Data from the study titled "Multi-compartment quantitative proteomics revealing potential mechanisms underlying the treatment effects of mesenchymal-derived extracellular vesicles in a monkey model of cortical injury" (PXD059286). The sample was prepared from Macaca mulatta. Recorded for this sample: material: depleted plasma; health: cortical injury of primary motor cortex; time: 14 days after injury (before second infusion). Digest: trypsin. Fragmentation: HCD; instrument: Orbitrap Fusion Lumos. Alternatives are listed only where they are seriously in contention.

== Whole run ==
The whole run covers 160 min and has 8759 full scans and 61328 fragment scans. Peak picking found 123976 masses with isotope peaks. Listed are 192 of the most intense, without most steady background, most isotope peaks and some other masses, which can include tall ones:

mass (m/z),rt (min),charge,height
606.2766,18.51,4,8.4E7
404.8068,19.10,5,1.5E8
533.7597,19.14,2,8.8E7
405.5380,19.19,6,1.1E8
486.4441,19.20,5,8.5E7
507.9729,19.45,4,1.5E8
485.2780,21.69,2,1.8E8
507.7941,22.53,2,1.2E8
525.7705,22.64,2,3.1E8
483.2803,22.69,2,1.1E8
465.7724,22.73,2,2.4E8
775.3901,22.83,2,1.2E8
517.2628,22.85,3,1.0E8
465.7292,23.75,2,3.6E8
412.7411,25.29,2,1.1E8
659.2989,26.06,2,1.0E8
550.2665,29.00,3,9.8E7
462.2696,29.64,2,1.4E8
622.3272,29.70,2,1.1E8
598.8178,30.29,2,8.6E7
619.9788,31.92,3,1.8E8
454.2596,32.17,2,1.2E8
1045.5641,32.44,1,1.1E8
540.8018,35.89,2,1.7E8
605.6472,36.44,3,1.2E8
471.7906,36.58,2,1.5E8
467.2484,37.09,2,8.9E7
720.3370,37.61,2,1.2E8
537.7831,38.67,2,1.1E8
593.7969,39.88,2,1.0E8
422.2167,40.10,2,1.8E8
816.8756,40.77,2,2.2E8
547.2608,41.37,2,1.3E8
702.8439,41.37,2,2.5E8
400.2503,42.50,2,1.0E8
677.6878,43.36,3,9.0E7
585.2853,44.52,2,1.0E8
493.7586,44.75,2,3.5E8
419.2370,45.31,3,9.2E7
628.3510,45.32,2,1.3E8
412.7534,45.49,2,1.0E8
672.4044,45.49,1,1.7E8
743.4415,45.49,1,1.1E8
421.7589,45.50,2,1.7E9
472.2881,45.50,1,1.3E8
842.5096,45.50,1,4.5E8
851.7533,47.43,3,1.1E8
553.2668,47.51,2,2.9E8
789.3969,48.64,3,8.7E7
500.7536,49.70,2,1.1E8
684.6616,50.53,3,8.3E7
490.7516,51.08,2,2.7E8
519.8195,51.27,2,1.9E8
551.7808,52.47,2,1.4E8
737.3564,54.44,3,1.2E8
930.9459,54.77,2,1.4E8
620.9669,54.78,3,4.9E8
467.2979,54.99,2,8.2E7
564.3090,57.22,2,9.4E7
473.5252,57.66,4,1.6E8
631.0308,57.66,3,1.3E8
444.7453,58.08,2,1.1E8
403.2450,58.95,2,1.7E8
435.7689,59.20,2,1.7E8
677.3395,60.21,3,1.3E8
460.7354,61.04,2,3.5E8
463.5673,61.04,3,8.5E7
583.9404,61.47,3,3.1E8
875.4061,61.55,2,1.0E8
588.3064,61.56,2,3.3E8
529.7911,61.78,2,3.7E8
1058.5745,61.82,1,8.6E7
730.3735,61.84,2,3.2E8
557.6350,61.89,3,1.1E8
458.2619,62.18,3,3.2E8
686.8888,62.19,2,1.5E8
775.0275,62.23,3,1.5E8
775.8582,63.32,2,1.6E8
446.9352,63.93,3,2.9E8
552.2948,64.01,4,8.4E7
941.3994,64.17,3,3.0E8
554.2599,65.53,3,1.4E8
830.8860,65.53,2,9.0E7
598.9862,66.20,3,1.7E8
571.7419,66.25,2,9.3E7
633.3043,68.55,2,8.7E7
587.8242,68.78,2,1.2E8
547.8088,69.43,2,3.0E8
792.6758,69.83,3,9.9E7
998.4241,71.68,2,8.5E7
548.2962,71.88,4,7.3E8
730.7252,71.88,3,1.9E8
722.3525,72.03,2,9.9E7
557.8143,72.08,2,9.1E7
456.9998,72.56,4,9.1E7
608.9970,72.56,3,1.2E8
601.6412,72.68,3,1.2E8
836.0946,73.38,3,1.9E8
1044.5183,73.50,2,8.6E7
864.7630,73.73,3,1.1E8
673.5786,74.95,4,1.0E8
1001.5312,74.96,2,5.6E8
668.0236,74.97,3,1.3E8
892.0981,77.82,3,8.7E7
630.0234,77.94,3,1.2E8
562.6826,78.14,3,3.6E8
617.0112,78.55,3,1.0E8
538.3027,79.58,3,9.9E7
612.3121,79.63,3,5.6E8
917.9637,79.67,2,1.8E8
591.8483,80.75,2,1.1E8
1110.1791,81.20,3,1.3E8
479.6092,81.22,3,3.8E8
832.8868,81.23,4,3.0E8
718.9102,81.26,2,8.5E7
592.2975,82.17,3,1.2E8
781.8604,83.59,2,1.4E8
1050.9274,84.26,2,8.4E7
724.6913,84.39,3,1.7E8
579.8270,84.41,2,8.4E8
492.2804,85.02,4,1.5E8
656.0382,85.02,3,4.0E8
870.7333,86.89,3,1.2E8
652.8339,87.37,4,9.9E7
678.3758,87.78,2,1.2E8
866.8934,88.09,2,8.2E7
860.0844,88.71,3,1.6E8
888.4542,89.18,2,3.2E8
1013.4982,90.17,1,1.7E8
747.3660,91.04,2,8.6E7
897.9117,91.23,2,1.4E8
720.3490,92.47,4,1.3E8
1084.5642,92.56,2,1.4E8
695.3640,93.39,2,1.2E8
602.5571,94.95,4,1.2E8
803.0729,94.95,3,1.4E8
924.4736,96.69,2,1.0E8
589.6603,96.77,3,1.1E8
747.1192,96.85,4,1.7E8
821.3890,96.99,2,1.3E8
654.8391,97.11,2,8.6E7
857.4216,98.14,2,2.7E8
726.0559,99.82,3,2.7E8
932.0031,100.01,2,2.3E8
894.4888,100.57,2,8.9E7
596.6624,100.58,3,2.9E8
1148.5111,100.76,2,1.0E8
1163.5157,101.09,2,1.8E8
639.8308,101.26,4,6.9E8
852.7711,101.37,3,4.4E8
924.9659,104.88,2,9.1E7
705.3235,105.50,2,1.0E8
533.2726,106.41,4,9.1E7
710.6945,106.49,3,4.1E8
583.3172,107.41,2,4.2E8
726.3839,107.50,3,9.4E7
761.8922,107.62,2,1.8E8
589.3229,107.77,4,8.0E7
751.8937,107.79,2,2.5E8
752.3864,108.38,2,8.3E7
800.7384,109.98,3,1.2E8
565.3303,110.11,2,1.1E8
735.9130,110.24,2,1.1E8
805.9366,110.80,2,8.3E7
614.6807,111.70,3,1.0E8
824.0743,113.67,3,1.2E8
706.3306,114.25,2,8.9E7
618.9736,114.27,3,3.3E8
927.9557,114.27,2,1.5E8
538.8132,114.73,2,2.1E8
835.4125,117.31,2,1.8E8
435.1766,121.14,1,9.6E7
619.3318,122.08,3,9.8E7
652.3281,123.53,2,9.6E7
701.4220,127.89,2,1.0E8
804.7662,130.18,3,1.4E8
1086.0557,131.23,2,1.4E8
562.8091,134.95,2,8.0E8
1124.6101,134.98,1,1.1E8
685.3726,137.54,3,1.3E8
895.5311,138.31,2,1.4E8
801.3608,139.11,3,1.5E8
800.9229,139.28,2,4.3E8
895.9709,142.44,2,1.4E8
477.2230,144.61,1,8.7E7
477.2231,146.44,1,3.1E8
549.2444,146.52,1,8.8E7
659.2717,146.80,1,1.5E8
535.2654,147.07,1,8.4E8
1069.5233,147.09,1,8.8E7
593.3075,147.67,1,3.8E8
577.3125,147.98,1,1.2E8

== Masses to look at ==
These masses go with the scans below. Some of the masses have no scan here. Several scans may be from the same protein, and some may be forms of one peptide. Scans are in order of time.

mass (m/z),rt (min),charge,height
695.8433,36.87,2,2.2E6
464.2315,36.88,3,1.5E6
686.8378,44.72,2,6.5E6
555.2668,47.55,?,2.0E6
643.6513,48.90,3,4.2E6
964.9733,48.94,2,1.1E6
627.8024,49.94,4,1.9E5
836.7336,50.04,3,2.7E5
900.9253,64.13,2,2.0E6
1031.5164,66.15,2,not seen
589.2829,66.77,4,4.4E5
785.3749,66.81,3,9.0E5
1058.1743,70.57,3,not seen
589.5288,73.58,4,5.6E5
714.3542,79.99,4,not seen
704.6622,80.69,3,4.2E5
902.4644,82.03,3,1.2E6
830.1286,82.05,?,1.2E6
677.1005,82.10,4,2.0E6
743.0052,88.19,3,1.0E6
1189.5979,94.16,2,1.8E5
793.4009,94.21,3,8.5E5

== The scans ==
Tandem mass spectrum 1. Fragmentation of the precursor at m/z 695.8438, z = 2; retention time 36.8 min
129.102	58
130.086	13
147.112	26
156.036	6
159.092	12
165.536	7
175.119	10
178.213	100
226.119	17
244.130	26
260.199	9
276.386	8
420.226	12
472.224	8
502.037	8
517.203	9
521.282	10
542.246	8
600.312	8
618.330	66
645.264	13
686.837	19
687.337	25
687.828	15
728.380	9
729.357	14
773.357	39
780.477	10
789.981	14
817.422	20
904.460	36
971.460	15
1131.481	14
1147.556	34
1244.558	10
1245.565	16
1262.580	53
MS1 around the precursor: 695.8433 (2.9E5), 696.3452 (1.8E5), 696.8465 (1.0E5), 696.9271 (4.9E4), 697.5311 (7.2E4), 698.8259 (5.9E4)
Possible identities:
* KN(deam)GWSAQPTC(cam)IK - 99%
Protein: Complement factor H (CFH, H9H3P6)
Fragment ions: 618.330 y_5, 129.102 y_1-H2O, 1262.580 y_11, 773.357 b_7, 904.460 y_8, 1147.556 y_10, 244.130 b_2, 147.112 y_1, 687.337 prec-NH3++, 817.422 y_7, 686.837 prec-H2O++, 226.119 b_2-H2O, 1245.565 y_11-NH3, 971.460 b_9, 1131.481 b_10, 729.357 y_6-NH3, 130.086 y_1-NH3, 159.092 imm(W), 420.226 y_3, 521.282 y_4, 1244.558 b_11, 260.199 y_2, 728.380 y_6-H2O, 472.224 int(PTC(cam)I), 600.312 y_5-H2O

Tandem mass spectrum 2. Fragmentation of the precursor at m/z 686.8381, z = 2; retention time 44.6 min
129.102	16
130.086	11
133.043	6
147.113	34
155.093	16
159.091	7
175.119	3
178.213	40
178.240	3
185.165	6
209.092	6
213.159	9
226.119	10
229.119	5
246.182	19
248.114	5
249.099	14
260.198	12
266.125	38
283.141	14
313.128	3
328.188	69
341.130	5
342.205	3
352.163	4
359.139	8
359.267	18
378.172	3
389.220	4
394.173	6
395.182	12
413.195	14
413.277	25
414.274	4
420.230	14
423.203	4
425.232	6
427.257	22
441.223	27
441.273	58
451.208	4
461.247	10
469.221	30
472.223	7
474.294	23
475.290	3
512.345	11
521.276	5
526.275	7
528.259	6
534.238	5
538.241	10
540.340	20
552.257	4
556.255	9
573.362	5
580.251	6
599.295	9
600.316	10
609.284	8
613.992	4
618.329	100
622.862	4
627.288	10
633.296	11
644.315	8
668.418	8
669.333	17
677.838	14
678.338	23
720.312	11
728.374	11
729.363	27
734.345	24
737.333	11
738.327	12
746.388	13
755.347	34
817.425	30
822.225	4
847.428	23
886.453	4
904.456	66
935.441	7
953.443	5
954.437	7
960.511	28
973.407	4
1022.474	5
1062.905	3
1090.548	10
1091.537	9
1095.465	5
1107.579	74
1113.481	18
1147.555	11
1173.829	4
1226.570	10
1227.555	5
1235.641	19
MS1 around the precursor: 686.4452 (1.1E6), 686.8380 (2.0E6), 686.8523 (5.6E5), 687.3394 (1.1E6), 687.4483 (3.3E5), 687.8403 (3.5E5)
Relative to scan 1, this peptide measures about 18.01 Da lighter. The peaks in common include that scan's y_1, y_2, y_3, y_4, y_5, y_7, y_8 and y_10. Moved by the same mass: scan 1's b_2 to 226.119, b_7 to 755.347, b_9 to 953.443, b_10 to 1113.481, b_11 to 1226.570.
Possible identities:
* KN(-nh3)GWSAQPTC(cam)IK - 75%
* anything else - 25%
Protein: Complement factor H (CFH, H9H3P6), if the peptide is right
Fragment ions: 618.329 y_5, 904.456 y_8, 755.347 b_7, 147.113 y_1, 469.221 b_4, 817.425 y_7, 729.363 y_6-NH3, 441.223 a_4, 678.338 prec-H2O++ isotope, 1113.481 b_10, 129.102 y_1-H2O, 283.141 b_3, 677.838 prec-H2O++, 420.230 y_3, 746.388 y_6, 260.198 y_2, 738.327 b_7-NH3, 737.333 b_7-H2O, 728.374 y_6-H2O, 1147.555 y_10, 130.086 y_1-NH3, 226.119 b_2, 627.288 b_6, 600.316 y_5-H2O, 1090.548 y_9, 538.241 b_5-H2O, 1226.570 b_11, 599.295 a_6, 556.255 b_5, 609.284 b_6-H2O, 359.139 int(PTC(cam)), 935.441 b_9-H2O, 472.223 int(PTC(cam)I), 159.091 imm(W), 133.043 imm(C(cam)), 528.259 a_5, 209.092 b_2-NH3, 341.130 int(PTC(cam)-H2O), 521.276 y_4, 1095.465 b_10-H2O, 953.443 b_9, 1227.555 y_11-NH3, 886.453 y_8-H2O, 451.208 b_4-H2O, 378.172 b_7++

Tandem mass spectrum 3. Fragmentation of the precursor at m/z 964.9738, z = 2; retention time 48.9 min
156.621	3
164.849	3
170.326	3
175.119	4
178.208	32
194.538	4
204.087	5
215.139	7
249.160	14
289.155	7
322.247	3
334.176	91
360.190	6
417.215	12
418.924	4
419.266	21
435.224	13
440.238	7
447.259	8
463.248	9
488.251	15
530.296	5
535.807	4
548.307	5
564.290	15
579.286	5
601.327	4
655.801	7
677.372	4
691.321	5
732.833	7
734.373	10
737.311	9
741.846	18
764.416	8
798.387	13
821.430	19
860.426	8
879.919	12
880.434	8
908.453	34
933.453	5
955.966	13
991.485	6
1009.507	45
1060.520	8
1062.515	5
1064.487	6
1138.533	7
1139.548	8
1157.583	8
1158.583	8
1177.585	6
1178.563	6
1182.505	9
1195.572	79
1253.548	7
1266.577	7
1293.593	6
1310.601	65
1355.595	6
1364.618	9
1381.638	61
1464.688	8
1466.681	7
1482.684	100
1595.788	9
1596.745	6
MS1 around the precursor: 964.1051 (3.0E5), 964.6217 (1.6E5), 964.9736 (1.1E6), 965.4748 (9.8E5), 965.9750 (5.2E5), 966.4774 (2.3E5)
Possible identities:
* LGYITADGETSGSITC(cam)RK - 99%
Protein: Complement factor H (CFH, H9H3P6)
Fragment ions: 1482.684 y_14, 334.176 b_3, 1195.572 y_11, 1310.601 y_12, 1381.638 y_13, 1009.507 y_9, 908.453 y_8, 419.266 a_4, 821.430 y_7, 741.846 y_14++, 564.290 y_4, 955.966 prec-H2O++, 798.387 y_15++, 435.224 int(GYIT), 879.919 y_16++, 734.373 b_7, 1364.618 y_13-NH3, 463.248 y_3, 447.259 b_4, 1464.688 y_14-H2O, 764.416 y_6, 215.139 int(IT), 732.833 y_14-H2O++, 655.801 y_12++, 530.296 b_5-H2O, 548.307 b_5, 691.321 y_13++, 677.372 y_5, 601.327 b_6-H2O

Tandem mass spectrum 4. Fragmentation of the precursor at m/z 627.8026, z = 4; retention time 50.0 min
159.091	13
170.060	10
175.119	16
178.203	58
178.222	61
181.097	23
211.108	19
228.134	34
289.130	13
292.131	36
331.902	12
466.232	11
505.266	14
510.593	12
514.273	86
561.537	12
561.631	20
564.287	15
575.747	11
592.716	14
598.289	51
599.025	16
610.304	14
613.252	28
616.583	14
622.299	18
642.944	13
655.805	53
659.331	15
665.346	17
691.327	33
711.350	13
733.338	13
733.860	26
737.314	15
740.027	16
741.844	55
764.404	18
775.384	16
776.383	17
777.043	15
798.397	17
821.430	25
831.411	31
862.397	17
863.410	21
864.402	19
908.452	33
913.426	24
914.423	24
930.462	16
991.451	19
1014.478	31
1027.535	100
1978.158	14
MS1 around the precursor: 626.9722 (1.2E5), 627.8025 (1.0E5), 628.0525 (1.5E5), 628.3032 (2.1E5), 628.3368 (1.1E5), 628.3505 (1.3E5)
Compared with scan 3, the neutral mass is about 579.25 Da heavier. Recurring here: scan 3's y_4, y_6, y_7, y_8, y_12++, y_13++, y_14++ and y_15++. Shifted by that mass: that scan's b_3 to 913.426 (b_7 here).
Possible identities:
* YQC(cam)KLGYITADGETSGSITC(cam)RK - 99%
Protein: Complement factor H (CFH, H9H3P6)
Fragment ions: 741.844 y_14++, 655.805 y_12++, 598.289 y_11++, 292.131 b_2, 908.452 y_8, 691.327 y_13++, 1014.478 b_19-H2O++, 821.430 y_7, 914.423 b_7 isotope, 913.426 b_7, 764.404 y_6, 798.397 y_15++, 564.287 y_4, 505.266 y_9++, 733.338 b_6-NH3

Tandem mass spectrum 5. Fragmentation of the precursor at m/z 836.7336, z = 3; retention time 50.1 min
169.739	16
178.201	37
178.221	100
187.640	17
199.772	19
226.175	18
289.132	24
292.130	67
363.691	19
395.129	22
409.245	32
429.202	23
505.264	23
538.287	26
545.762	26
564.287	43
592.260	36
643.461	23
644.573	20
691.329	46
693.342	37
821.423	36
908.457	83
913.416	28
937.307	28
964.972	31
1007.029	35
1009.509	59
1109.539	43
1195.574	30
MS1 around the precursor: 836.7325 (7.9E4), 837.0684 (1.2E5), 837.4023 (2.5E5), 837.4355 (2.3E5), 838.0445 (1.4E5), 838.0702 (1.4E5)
Same neutral mass as scan 4, at another charge and at about the same time. Shared peaks include scan 4's b_2, b_7, y_4, y_7, y_8, y_9++ and y_13++.
Possible identities:
* YQC(cam)KLGYITADGETSGSITC(cam)RK - 90%
Protein: Complement factor H (CFH, H9H3P6)
Fragment ions: 908.457 y_8, 292.130 b_2, 1009.509 y_9, 691.329 y_13++, 1109.539 b_9-H2O, 564.287 y_4, 693.342 b_5, 821.423 y_7, 964.972 y_18++, 1195.574 y_11, 913.416 b_7, 289.132 int(C(cam)K), 505.264 y_9++

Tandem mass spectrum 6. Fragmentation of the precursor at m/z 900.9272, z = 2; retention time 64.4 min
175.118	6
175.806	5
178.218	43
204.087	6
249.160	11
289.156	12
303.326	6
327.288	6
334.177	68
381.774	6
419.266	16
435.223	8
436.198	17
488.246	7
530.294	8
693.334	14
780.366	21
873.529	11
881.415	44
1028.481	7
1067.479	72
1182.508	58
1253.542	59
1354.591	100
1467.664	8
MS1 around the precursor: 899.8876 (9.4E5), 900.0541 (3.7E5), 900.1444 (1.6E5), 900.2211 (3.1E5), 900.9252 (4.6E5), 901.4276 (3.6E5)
Relative to scan 3, this peptide measures about 128.09 Da lighter. The peaks in common include scan 3's b_3. Shifted by that mass: scan 3's y_4 to 436.198 (y_3 here), y_7 to 693.334 (y_6 here), y_8 to 780.366 (y_7 here), y_9 to 881.415 (y_8 here), y_11 to 1067.479 (y_10 here).
Possible identities:
* LGYITADGETSGSITC(cam)R - 99%
Protein: Complement factor H (CFH, H9H3P6)
Fragment ions: 1354.591 y_13, 1067.479 y_10, 334.177 b_3, 1253.542 y_12, 1182.508 y_11, 881.415 y_8, 780.366 y_7, 436.198 y_3, 693.334 y_6, 435.223 int(GYIT), 1467.664 y_14, 530.294 b_5-H2O, 175.118 y_1

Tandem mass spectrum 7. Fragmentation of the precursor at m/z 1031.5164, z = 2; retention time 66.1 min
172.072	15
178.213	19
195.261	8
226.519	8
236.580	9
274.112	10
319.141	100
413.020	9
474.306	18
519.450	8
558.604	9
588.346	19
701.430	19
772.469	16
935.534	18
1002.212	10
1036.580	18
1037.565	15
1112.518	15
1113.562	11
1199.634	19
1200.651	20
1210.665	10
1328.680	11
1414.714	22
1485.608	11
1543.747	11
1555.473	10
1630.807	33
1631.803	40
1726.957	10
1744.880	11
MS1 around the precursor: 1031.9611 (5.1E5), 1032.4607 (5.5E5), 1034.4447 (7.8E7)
Possible identities:
* NGFISESQYTYALNKQAK - 99%
Protein: Complement factor H (CFH, H9H3P6)
Fragment ions: 319.141 b_3, 1631.803 y_14 isotope, 1630.807 y_14, 1199.634 y_10, 588.346 y_5, 701.430 y_6, 1036.580 y_9, 935.534 y_8, 474.306 y_4, 772.469 y_7, 172.072 b_2

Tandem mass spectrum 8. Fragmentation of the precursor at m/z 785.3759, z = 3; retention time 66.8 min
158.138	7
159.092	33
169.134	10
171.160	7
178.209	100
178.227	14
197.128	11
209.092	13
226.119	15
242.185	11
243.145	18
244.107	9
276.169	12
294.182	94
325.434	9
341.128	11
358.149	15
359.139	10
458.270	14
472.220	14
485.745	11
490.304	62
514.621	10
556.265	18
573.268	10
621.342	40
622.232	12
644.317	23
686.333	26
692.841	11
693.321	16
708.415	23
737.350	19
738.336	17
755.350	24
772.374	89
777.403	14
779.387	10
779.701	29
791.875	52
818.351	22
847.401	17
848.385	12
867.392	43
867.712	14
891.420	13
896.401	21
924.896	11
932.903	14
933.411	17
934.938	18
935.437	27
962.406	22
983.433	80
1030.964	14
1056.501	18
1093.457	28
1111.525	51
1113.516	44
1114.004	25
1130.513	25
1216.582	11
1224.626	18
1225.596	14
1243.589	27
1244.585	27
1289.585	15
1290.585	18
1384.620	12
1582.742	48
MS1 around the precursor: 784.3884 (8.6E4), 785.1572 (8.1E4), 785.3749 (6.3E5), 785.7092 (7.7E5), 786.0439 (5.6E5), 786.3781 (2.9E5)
Possible identities:
* KNGWSAQPTC(cam)IKSC(cam)DMPVFK - 99%
Protein: Complement factor H (CFH, H9H3P6)
Fragment ions: 294.182 y_2, 772.374 b_7, 983.433 y_8, 490.304 y_4, 791.875 y_13++, 1111.525 y_9, 1582.742 y_13, 1113.516 y_19++, 867.392 b_15++, 621.342 y_5, 159.092 imm(W), 779.701 prec-NH3+++, 935.437 y_16++ isotope, 1244.585 b_11 isotope, 1243.589 b_11, 686.333 b_12++, 1130.513 b_10, 755.350 b_7-NH3, 644.317 b_6, 896.401 y_7, 1224.626 y_10, 243.145 b_2, 1056.501 y_18++, 934.938 y_16++, 556.265 y_9++, 933.411 b_16++ isotope, 847.401 y_14-NH3++, 358.149 int(NGW), 226.119 b_2-NH3, 472.220 int(PTC(cam)I), 1030.964 b_18++, 1225.596 b_11-H2O, 932.903 b_16++, 891.420 y_15++, 276.169 y_2-H2O, 1384.620 y_11, 197.128 y_3++, 242.185 int(IK), 341.128 int(PTC(cam)-H2O), 485.745 b_9++, 359.139 int(PTC(cam)), 573.268 b_5, 244.107 int(GW)

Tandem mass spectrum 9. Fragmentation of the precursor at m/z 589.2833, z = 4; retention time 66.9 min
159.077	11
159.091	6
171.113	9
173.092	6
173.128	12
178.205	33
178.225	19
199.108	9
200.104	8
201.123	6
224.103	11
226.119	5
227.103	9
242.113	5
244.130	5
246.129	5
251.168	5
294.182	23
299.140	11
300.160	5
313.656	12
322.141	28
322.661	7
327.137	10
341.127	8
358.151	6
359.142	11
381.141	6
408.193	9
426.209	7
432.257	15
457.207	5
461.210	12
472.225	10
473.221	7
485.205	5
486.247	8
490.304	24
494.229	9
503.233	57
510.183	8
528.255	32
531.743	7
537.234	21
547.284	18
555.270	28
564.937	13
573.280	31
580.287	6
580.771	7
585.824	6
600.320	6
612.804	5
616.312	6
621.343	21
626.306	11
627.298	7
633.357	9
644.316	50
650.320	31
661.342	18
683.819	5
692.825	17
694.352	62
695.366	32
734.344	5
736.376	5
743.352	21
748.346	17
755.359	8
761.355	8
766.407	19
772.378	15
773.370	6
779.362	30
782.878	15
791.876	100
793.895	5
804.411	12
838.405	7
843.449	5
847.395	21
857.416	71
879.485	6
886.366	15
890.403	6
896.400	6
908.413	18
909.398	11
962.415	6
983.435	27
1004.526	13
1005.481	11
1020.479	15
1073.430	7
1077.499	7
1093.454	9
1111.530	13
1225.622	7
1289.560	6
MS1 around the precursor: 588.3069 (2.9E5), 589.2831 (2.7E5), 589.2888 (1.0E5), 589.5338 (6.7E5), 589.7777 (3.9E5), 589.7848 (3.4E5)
Same neutral mass as scan 8, in a different charge state and at about the same time. Shared peaks include that scan's b_7, y_2, y_4, y_5, y_7, y_8, y_9 and y_13++.
Possible identities:
* KNGWSAQPTC(cam)IKSC(cam)DMPVFK - 99%
Protein: Complement factor H (CFH, H9H3P6)
Fragment ions: 791.876 y_13++, 644.316 b_6, 528.255 y_13+++, 573.280 b_5, 555.270 b_5-H2O, 983.435 y_8, 490.304 y_4, 294.182 y_2, 743.352 y_12++, 621.343 y_5, 847.395 y_14-NH3++, 692.825 y_11++, 772.378 b_7, 782.878 y_13-H2O++, 1111.530 y_9, 313.656 b_6-H2O++, 626.306 b_6-H2O, 359.142 int(PTC(cam)), 472.225 int(PTC(cam)I), 486.247 b_4, 341.127 int(PTC(cam)-H2O), 426.209 b_8-H2O++, 322.661 b_6++, 600.320 int(PTC(cam)IK), 159.091 imm(W), 896.400 y_7, 358.151 int(NGW), 226.119 b_2-NH3, 612.804 y_10++, 683.819 y_11-H2O++, 734.344 y_12-H2O++, 736.376 y_6

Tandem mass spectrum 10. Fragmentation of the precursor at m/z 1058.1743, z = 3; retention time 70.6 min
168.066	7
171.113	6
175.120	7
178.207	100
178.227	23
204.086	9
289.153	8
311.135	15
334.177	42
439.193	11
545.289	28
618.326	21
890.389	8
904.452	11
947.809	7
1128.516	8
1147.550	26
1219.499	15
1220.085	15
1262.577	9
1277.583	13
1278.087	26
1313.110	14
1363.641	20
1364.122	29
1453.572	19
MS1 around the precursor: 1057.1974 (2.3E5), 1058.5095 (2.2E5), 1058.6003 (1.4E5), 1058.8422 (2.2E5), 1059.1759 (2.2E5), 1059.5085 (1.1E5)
Compared with scan 1, the neutral mass is about 1781.83 Da heavier. The peaks in common include that scan's y_5, y_8, y_10 and y_11.
Possible identities:
* LGYITADGETSGSITC(cam)RKN(deam)GWSAQPTC(cam)IK - 85%
* anything else - 15%
Protein: Complement factor H (CFH, H9H3P6)
Fragment ions: 334.177 b_3, 1147.550 y_10, 1278.087 b_24++, 618.326 y_5, 1363.641 y_25++, 1220.085 y_22++, 1313.110 y_24++, 1277.583 y_23++, 904.452 y_8, 1262.577 y_11, 171.113 b_2

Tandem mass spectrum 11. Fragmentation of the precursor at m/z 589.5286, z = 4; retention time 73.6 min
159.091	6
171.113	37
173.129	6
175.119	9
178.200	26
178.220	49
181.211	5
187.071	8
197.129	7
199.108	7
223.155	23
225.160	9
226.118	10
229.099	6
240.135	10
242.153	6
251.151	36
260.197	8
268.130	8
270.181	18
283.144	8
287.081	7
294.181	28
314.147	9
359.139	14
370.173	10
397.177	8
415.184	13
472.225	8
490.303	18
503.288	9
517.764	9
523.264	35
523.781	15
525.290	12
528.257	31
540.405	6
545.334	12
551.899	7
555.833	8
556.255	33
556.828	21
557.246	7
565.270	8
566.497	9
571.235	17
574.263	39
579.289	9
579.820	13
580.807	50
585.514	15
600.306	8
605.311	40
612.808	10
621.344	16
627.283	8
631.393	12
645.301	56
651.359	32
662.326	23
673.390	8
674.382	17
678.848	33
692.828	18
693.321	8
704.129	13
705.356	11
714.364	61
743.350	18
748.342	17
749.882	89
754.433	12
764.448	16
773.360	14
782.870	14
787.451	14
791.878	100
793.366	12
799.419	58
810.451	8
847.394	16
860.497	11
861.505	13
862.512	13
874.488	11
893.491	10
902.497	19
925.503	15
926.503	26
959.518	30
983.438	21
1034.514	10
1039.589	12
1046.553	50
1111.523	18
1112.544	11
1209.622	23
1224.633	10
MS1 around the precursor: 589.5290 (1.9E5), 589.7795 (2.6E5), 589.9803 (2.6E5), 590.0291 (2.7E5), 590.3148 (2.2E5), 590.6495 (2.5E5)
Relative to scan 8, the neutral mass is about 0.98 Da heavier. Recurring here: scan 8's y_2, y_3++, y_4, y_5, y_8, y_9 and y_13++. Moved by the same mass: scan 8's b_6 to 645.301, b_7 to 773.360.
Possible identities:
* KN(deam)GWSAQPTC(cam)IKSC(cam)DMPVFK - 90%
Protein: Complement factor H (CFH, H9H3P6)
Fragment ions: 791.878 y_13++, 645.301 b_6, 574.263 b_5, 556.255 b_5-H2O, 528.257 y_13+++, 294.181 y_2, 983.438 y_8, 490.303 y_4, 1111.523 y_9, 692.828 y_11++, 743.350 y_12++, 621.344 y_5, 847.394 y_14-NH3++, 782.870 y_13-H2O++, 359.139 int(N(deam)GW), 773.360 b_7, 612.808 y_10++, 226.118 b_2-H2O, 314.147 b_6-H2O++, 472.225 int(PTC(cam)I), 627.283 b_6-H2O, 283.144 b_3-H2O, 197.129 y_3++, 159.091 imm(W)

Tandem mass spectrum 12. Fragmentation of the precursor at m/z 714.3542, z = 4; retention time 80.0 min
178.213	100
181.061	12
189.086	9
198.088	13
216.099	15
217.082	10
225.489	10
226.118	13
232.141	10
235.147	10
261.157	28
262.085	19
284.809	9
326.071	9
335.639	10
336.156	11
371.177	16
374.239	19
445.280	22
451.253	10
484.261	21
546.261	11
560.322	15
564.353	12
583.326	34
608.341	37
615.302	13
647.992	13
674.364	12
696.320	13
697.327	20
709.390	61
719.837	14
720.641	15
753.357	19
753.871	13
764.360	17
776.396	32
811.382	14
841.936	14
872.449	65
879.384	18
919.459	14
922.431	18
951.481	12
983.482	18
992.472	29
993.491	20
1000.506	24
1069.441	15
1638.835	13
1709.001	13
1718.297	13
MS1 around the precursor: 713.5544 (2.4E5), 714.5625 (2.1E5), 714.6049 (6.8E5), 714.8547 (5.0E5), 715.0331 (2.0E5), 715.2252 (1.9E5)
Possible identities:
* TC(cam)SKSSIDIKNGFISESQYTYALNK - 99%
Protein: Complement factor H (CFH, H9H3P6)
Fragment ions: 872.449 y_7, 709.390 y_6, 608.341 y_5, 776.396 b_14++, 992.472 b_9, 261.157 y_2, 1000.506 y_8, 445.280 y_4, 262.085 b_2, 374.239 y_3, 983.482 y_8-NH3, 879.384 b_8, 764.360 b_7, 216.099 int(SQ), 198.088 int(SQ-H2O), 1638.835 b_15, 336.156 int(TYA), 217.082 int(SE), 189.086 int(SE-CO)

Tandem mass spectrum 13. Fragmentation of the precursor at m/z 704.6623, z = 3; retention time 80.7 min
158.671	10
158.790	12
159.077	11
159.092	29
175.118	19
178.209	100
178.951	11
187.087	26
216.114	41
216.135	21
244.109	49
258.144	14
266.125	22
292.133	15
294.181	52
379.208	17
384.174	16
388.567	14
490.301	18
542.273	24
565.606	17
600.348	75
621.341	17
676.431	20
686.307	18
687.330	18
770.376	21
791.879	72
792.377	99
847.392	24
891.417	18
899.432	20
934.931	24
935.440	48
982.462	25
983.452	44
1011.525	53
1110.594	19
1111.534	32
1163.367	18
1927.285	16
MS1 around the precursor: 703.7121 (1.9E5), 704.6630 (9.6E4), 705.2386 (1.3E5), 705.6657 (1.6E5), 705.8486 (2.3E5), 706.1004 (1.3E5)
Relative to scan 9, this peptide measures about 242.14 Da lighter. The peaks in common include scan 9's y_2, y_4, y_5, y_8, y_9 and y_13++. Moved by the same mass: scan 9's b_4 to 244.109 (b_2 here).
Possible identities:
* GWSAQPTC(cam)IKSC(cam)DMPVFK - 90%
Protein: Complement factor H (CFH, H9H3P6)
Fragment ions: 792.377 y_13++ isotope, 791.879 y_13++, 294.181 y_2, 244.109 b_2, 935.440 y_16++ isotope, 983.452 y_8, 216.114 a_2, 1111.534 y_9, 159.092 imm(W), 934.931 y_16++, 847.392 y_14-NH3++, 891.417 y_15++, 490.301 y_4, 621.341 y_5, 384.174 b_4-H2O

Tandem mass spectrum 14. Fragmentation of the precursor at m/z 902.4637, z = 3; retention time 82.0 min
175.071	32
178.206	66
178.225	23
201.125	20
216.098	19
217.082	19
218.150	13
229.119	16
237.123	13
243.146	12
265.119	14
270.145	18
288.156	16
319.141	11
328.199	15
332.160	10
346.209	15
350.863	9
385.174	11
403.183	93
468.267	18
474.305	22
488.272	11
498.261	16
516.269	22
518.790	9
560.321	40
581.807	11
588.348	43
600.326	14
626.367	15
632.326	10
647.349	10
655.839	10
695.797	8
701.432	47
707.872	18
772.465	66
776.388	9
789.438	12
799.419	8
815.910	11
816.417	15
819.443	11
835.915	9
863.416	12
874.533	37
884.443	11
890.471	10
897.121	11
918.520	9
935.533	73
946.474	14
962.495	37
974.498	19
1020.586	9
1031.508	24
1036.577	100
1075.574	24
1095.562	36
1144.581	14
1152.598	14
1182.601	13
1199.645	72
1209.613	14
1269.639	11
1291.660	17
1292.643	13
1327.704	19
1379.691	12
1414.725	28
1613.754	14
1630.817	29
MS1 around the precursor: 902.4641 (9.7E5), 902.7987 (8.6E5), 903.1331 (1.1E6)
Compared with scan 7, the neutral mass is about 643.35 Da heavier. The peaks in common include that scan's y_4, y_5, y_6, y_7, y_8, y_9, y_10 and y_14. Shifted by that mass: that scan's b_3 to 962.495 (b_9 here).
Possible identities:
* SSIDIKNGFISESQYTYALNKQAK - 99%
Protein: Complement factor H (CFH, H9H3P6)
Fragment ions: 1036.577 y_9, 403.183 b_4, 935.533 y_8, 1199.645 y_10, 772.465 y_7, 701.432 y_6, 588.348 y_5, 962.495 b_9, 1095.562 y_19++, 175.071 b_2, 1630.817 y_14, 1414.725 y_12, 1031.508 y_18++, 1075.574 b_10, 474.305 y_4, 516.269 b_5, 201.125 y_2-NH3, 217.082 int(SE), 1327.704 y_11, 216.098 int(SQ), 974.498 y_17++, 270.145 b_3-H2O, 468.267 y_8++, 707.872 y_12++, 1291.660 b_12, 498.261 b_5-H2O, 229.119 int(ID), 288.156 b_3, 346.209 y_3, 328.199 y_3-H2O, 816.417 y_14++ isotope, 265.119 int(YT), 1209.613 y_21++, 600.326 y_10++, 237.123 int(YT-CO), 218.150 y_2, 243.146 int(KN), 319.141 int(NGF), 488.272 a_5, 385.174 b_4-H2O, 581.807 b_11++, 815.910 y_14++, 655.839 y_11-NH3++, 518.790 y_9++

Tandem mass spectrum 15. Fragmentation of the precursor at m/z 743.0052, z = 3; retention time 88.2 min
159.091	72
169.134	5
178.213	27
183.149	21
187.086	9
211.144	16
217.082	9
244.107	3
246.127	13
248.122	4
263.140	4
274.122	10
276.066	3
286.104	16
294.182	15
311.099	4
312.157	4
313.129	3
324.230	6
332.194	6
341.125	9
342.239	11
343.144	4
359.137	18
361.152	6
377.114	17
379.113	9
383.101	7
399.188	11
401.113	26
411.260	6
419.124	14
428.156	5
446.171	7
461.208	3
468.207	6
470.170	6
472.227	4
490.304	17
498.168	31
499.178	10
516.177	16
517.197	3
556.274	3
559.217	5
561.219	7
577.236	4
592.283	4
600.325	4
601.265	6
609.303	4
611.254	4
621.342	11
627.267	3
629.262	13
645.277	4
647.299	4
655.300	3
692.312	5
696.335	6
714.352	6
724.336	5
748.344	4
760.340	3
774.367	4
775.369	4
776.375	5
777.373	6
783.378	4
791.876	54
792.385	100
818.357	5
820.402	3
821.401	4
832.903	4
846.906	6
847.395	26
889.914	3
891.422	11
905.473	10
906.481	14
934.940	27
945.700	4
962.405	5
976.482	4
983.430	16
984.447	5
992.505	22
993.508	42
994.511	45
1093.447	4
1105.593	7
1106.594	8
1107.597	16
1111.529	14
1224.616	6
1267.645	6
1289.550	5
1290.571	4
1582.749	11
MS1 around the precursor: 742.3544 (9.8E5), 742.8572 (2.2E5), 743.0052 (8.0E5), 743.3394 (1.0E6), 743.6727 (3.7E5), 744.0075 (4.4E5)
Relative to scan 11, this peptide measures about 128.09 Da lighter. Recurring here: scan 11's y_2, y_4, y_5, y_8, y_9 and y_13++. Shifted by that mass: scan 11's b_5 to 446.171 (b_4 here), b_6 to 517.197 (b_5 here).
Possible identities:
* N(deam)GWSAQPTC(cam)IKSC(cam)DMPVFK - 95%
Protein: Complement factor H (CFH, H9H3P6)
Fragment ions: 159.091 imm(W), 791.876 y_13++, 934.940 y_16++, 847.395 y_14-NH3++, 359.137 b_3, 490.304 y_4, 983.430 y_8, 294.182 y_2, 1111.529 y_9, 1582.749 y_13, 621.342 y_5, 891.422 y_15++, 341.125 b_3-H2O, 446.171 b_4, 846.906 y_14-H2O++, 1224.616 y_10, 428.156 b_4-H2O, 472.227 int(PTC(cam)I), 556.274 y_9++, 517.197 b_5

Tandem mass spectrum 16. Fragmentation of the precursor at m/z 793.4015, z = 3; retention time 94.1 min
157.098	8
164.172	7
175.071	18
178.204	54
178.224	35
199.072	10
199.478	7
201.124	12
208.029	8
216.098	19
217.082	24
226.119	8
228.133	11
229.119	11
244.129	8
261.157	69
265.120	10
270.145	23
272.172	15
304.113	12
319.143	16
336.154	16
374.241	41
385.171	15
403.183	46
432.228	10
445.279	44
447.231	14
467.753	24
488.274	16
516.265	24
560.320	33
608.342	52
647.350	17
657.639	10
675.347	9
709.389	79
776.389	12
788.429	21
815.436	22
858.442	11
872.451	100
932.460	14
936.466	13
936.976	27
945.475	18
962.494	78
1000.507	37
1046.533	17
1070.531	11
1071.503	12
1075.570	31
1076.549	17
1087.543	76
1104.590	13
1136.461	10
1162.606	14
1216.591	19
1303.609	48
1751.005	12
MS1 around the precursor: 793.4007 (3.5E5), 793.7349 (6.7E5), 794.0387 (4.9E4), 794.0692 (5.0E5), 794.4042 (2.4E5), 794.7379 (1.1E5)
Against scan 14, this peptide measures about 327.19 Da lighter. Recurring here: that scan's b_2, b_4, b_5, b_9 and b_10. Moved by the same mass: that scan's y_5 to 261.157 (y_2 here), y_6 to 374.241 (y_3 here), y_7 to 445.279 (y_4 here), y_8 to 608.342 (y_5 here), y_9 to 709.389 (y_6 here).
Possible identities:
* SSIDIKNGFISESQYTYALNK - 99%
Protein: Complement factor H (CFH, H9H3P6)
Fragment ions: 872.451 y_7, 709.389 y_6, 962.494 b_9, 1087.543 y_9, 261.157 y_2, 608.342 y_5, 1303.609 y_11, 403.183 b_4, 445.279 y_4, 374.241 y_3, 1000.507 y_8, 1075.570 b_10, 217.082 int(SE), 516.265 b_5, 270.145 b_3-H2O, 815.436 b_8, 1216.591 y_10, 216.098 int(SQ), 175.071 b_2, 945.475 b_9-NH3, 336.154 int(TYA), 488.274 a_5, 319.143 int(NGF), 385.171 b_4-H2O, 1162.606 b_11, 201.124 int(SI), 304.113 int(SES), 228.133 int(LN), 229.119 int(ID), 265.120 int(YT), 199.072 int(SE-H2O), 244.129 y_2-NH3

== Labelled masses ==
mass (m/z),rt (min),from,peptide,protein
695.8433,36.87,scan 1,KN(deam)GWSAQPTC(cam)IK,CFH
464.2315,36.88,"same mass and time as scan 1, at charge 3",KN(deam)GWSAQPTC(cam)IK,CFH
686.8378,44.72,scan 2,KN(-nh3)GWSAQPTC(cam)IK (uncertain),"CFH, if the peptide is right"
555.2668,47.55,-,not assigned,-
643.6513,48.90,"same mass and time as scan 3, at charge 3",LGYITADGETSGSITC(cam)RK,CFH
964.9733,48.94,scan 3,LGYITADGETSGSITC(cam)RK,CFH
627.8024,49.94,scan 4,YQC(cam)KLGYITADGETSGSITC(cam)RK,CFH
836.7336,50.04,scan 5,YQC(cam)KLGYITADGETSGSITC(cam)RK,CFH
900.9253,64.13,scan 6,LGYITADGETSGSITC(cam)R,CFH
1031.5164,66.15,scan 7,NGFISESQYTYALNKQAK,CFH
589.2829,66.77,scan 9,KNGWSAQPTC(cam)IKSC(cam)DMPVFK,CFH
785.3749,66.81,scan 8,KNGWSAQPTC(cam)IKSC(cam)DMPVFK,CFH
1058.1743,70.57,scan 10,LGYITADGETSGSITC(cam)RKN(deam)GWSAQPTC(cam)IK,CFH
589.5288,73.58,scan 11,KN(deam)GWSAQPTC(cam)IKSC(cam)DMPVFK,CFH
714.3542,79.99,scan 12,TC(cam)SKSSIDIKNGFISESQYTYALNK,CFH
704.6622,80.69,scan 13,GWSAQPTC(cam)IKSC(cam)DMPVFK,CFH
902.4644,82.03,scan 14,SSIDIKNGFISESQYTYALNKQAK,CFH
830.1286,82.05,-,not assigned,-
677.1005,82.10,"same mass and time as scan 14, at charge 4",SSIDIKNGFISESQYTYALNKQAK,CFH
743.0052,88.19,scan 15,N(deam)GWSAQPTC(cam)IKSC(cam)DMPVFK,CFH
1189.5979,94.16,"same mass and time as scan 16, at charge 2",SSIDIKNGFISESQYTYALNK,CFH
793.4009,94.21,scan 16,SSIDIKNGFISESQYTYALNK,CFH

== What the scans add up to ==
- Scans 1, 3, 4, 5, 6, 7, 8, 9, 10, 11, 12, 13, 14, 15 and 16: 12 peptides of Complement factor H (CFH, H9H3P6). These scans cover residues 447-515 of its 1235 residues. Scan 2 may belong here too.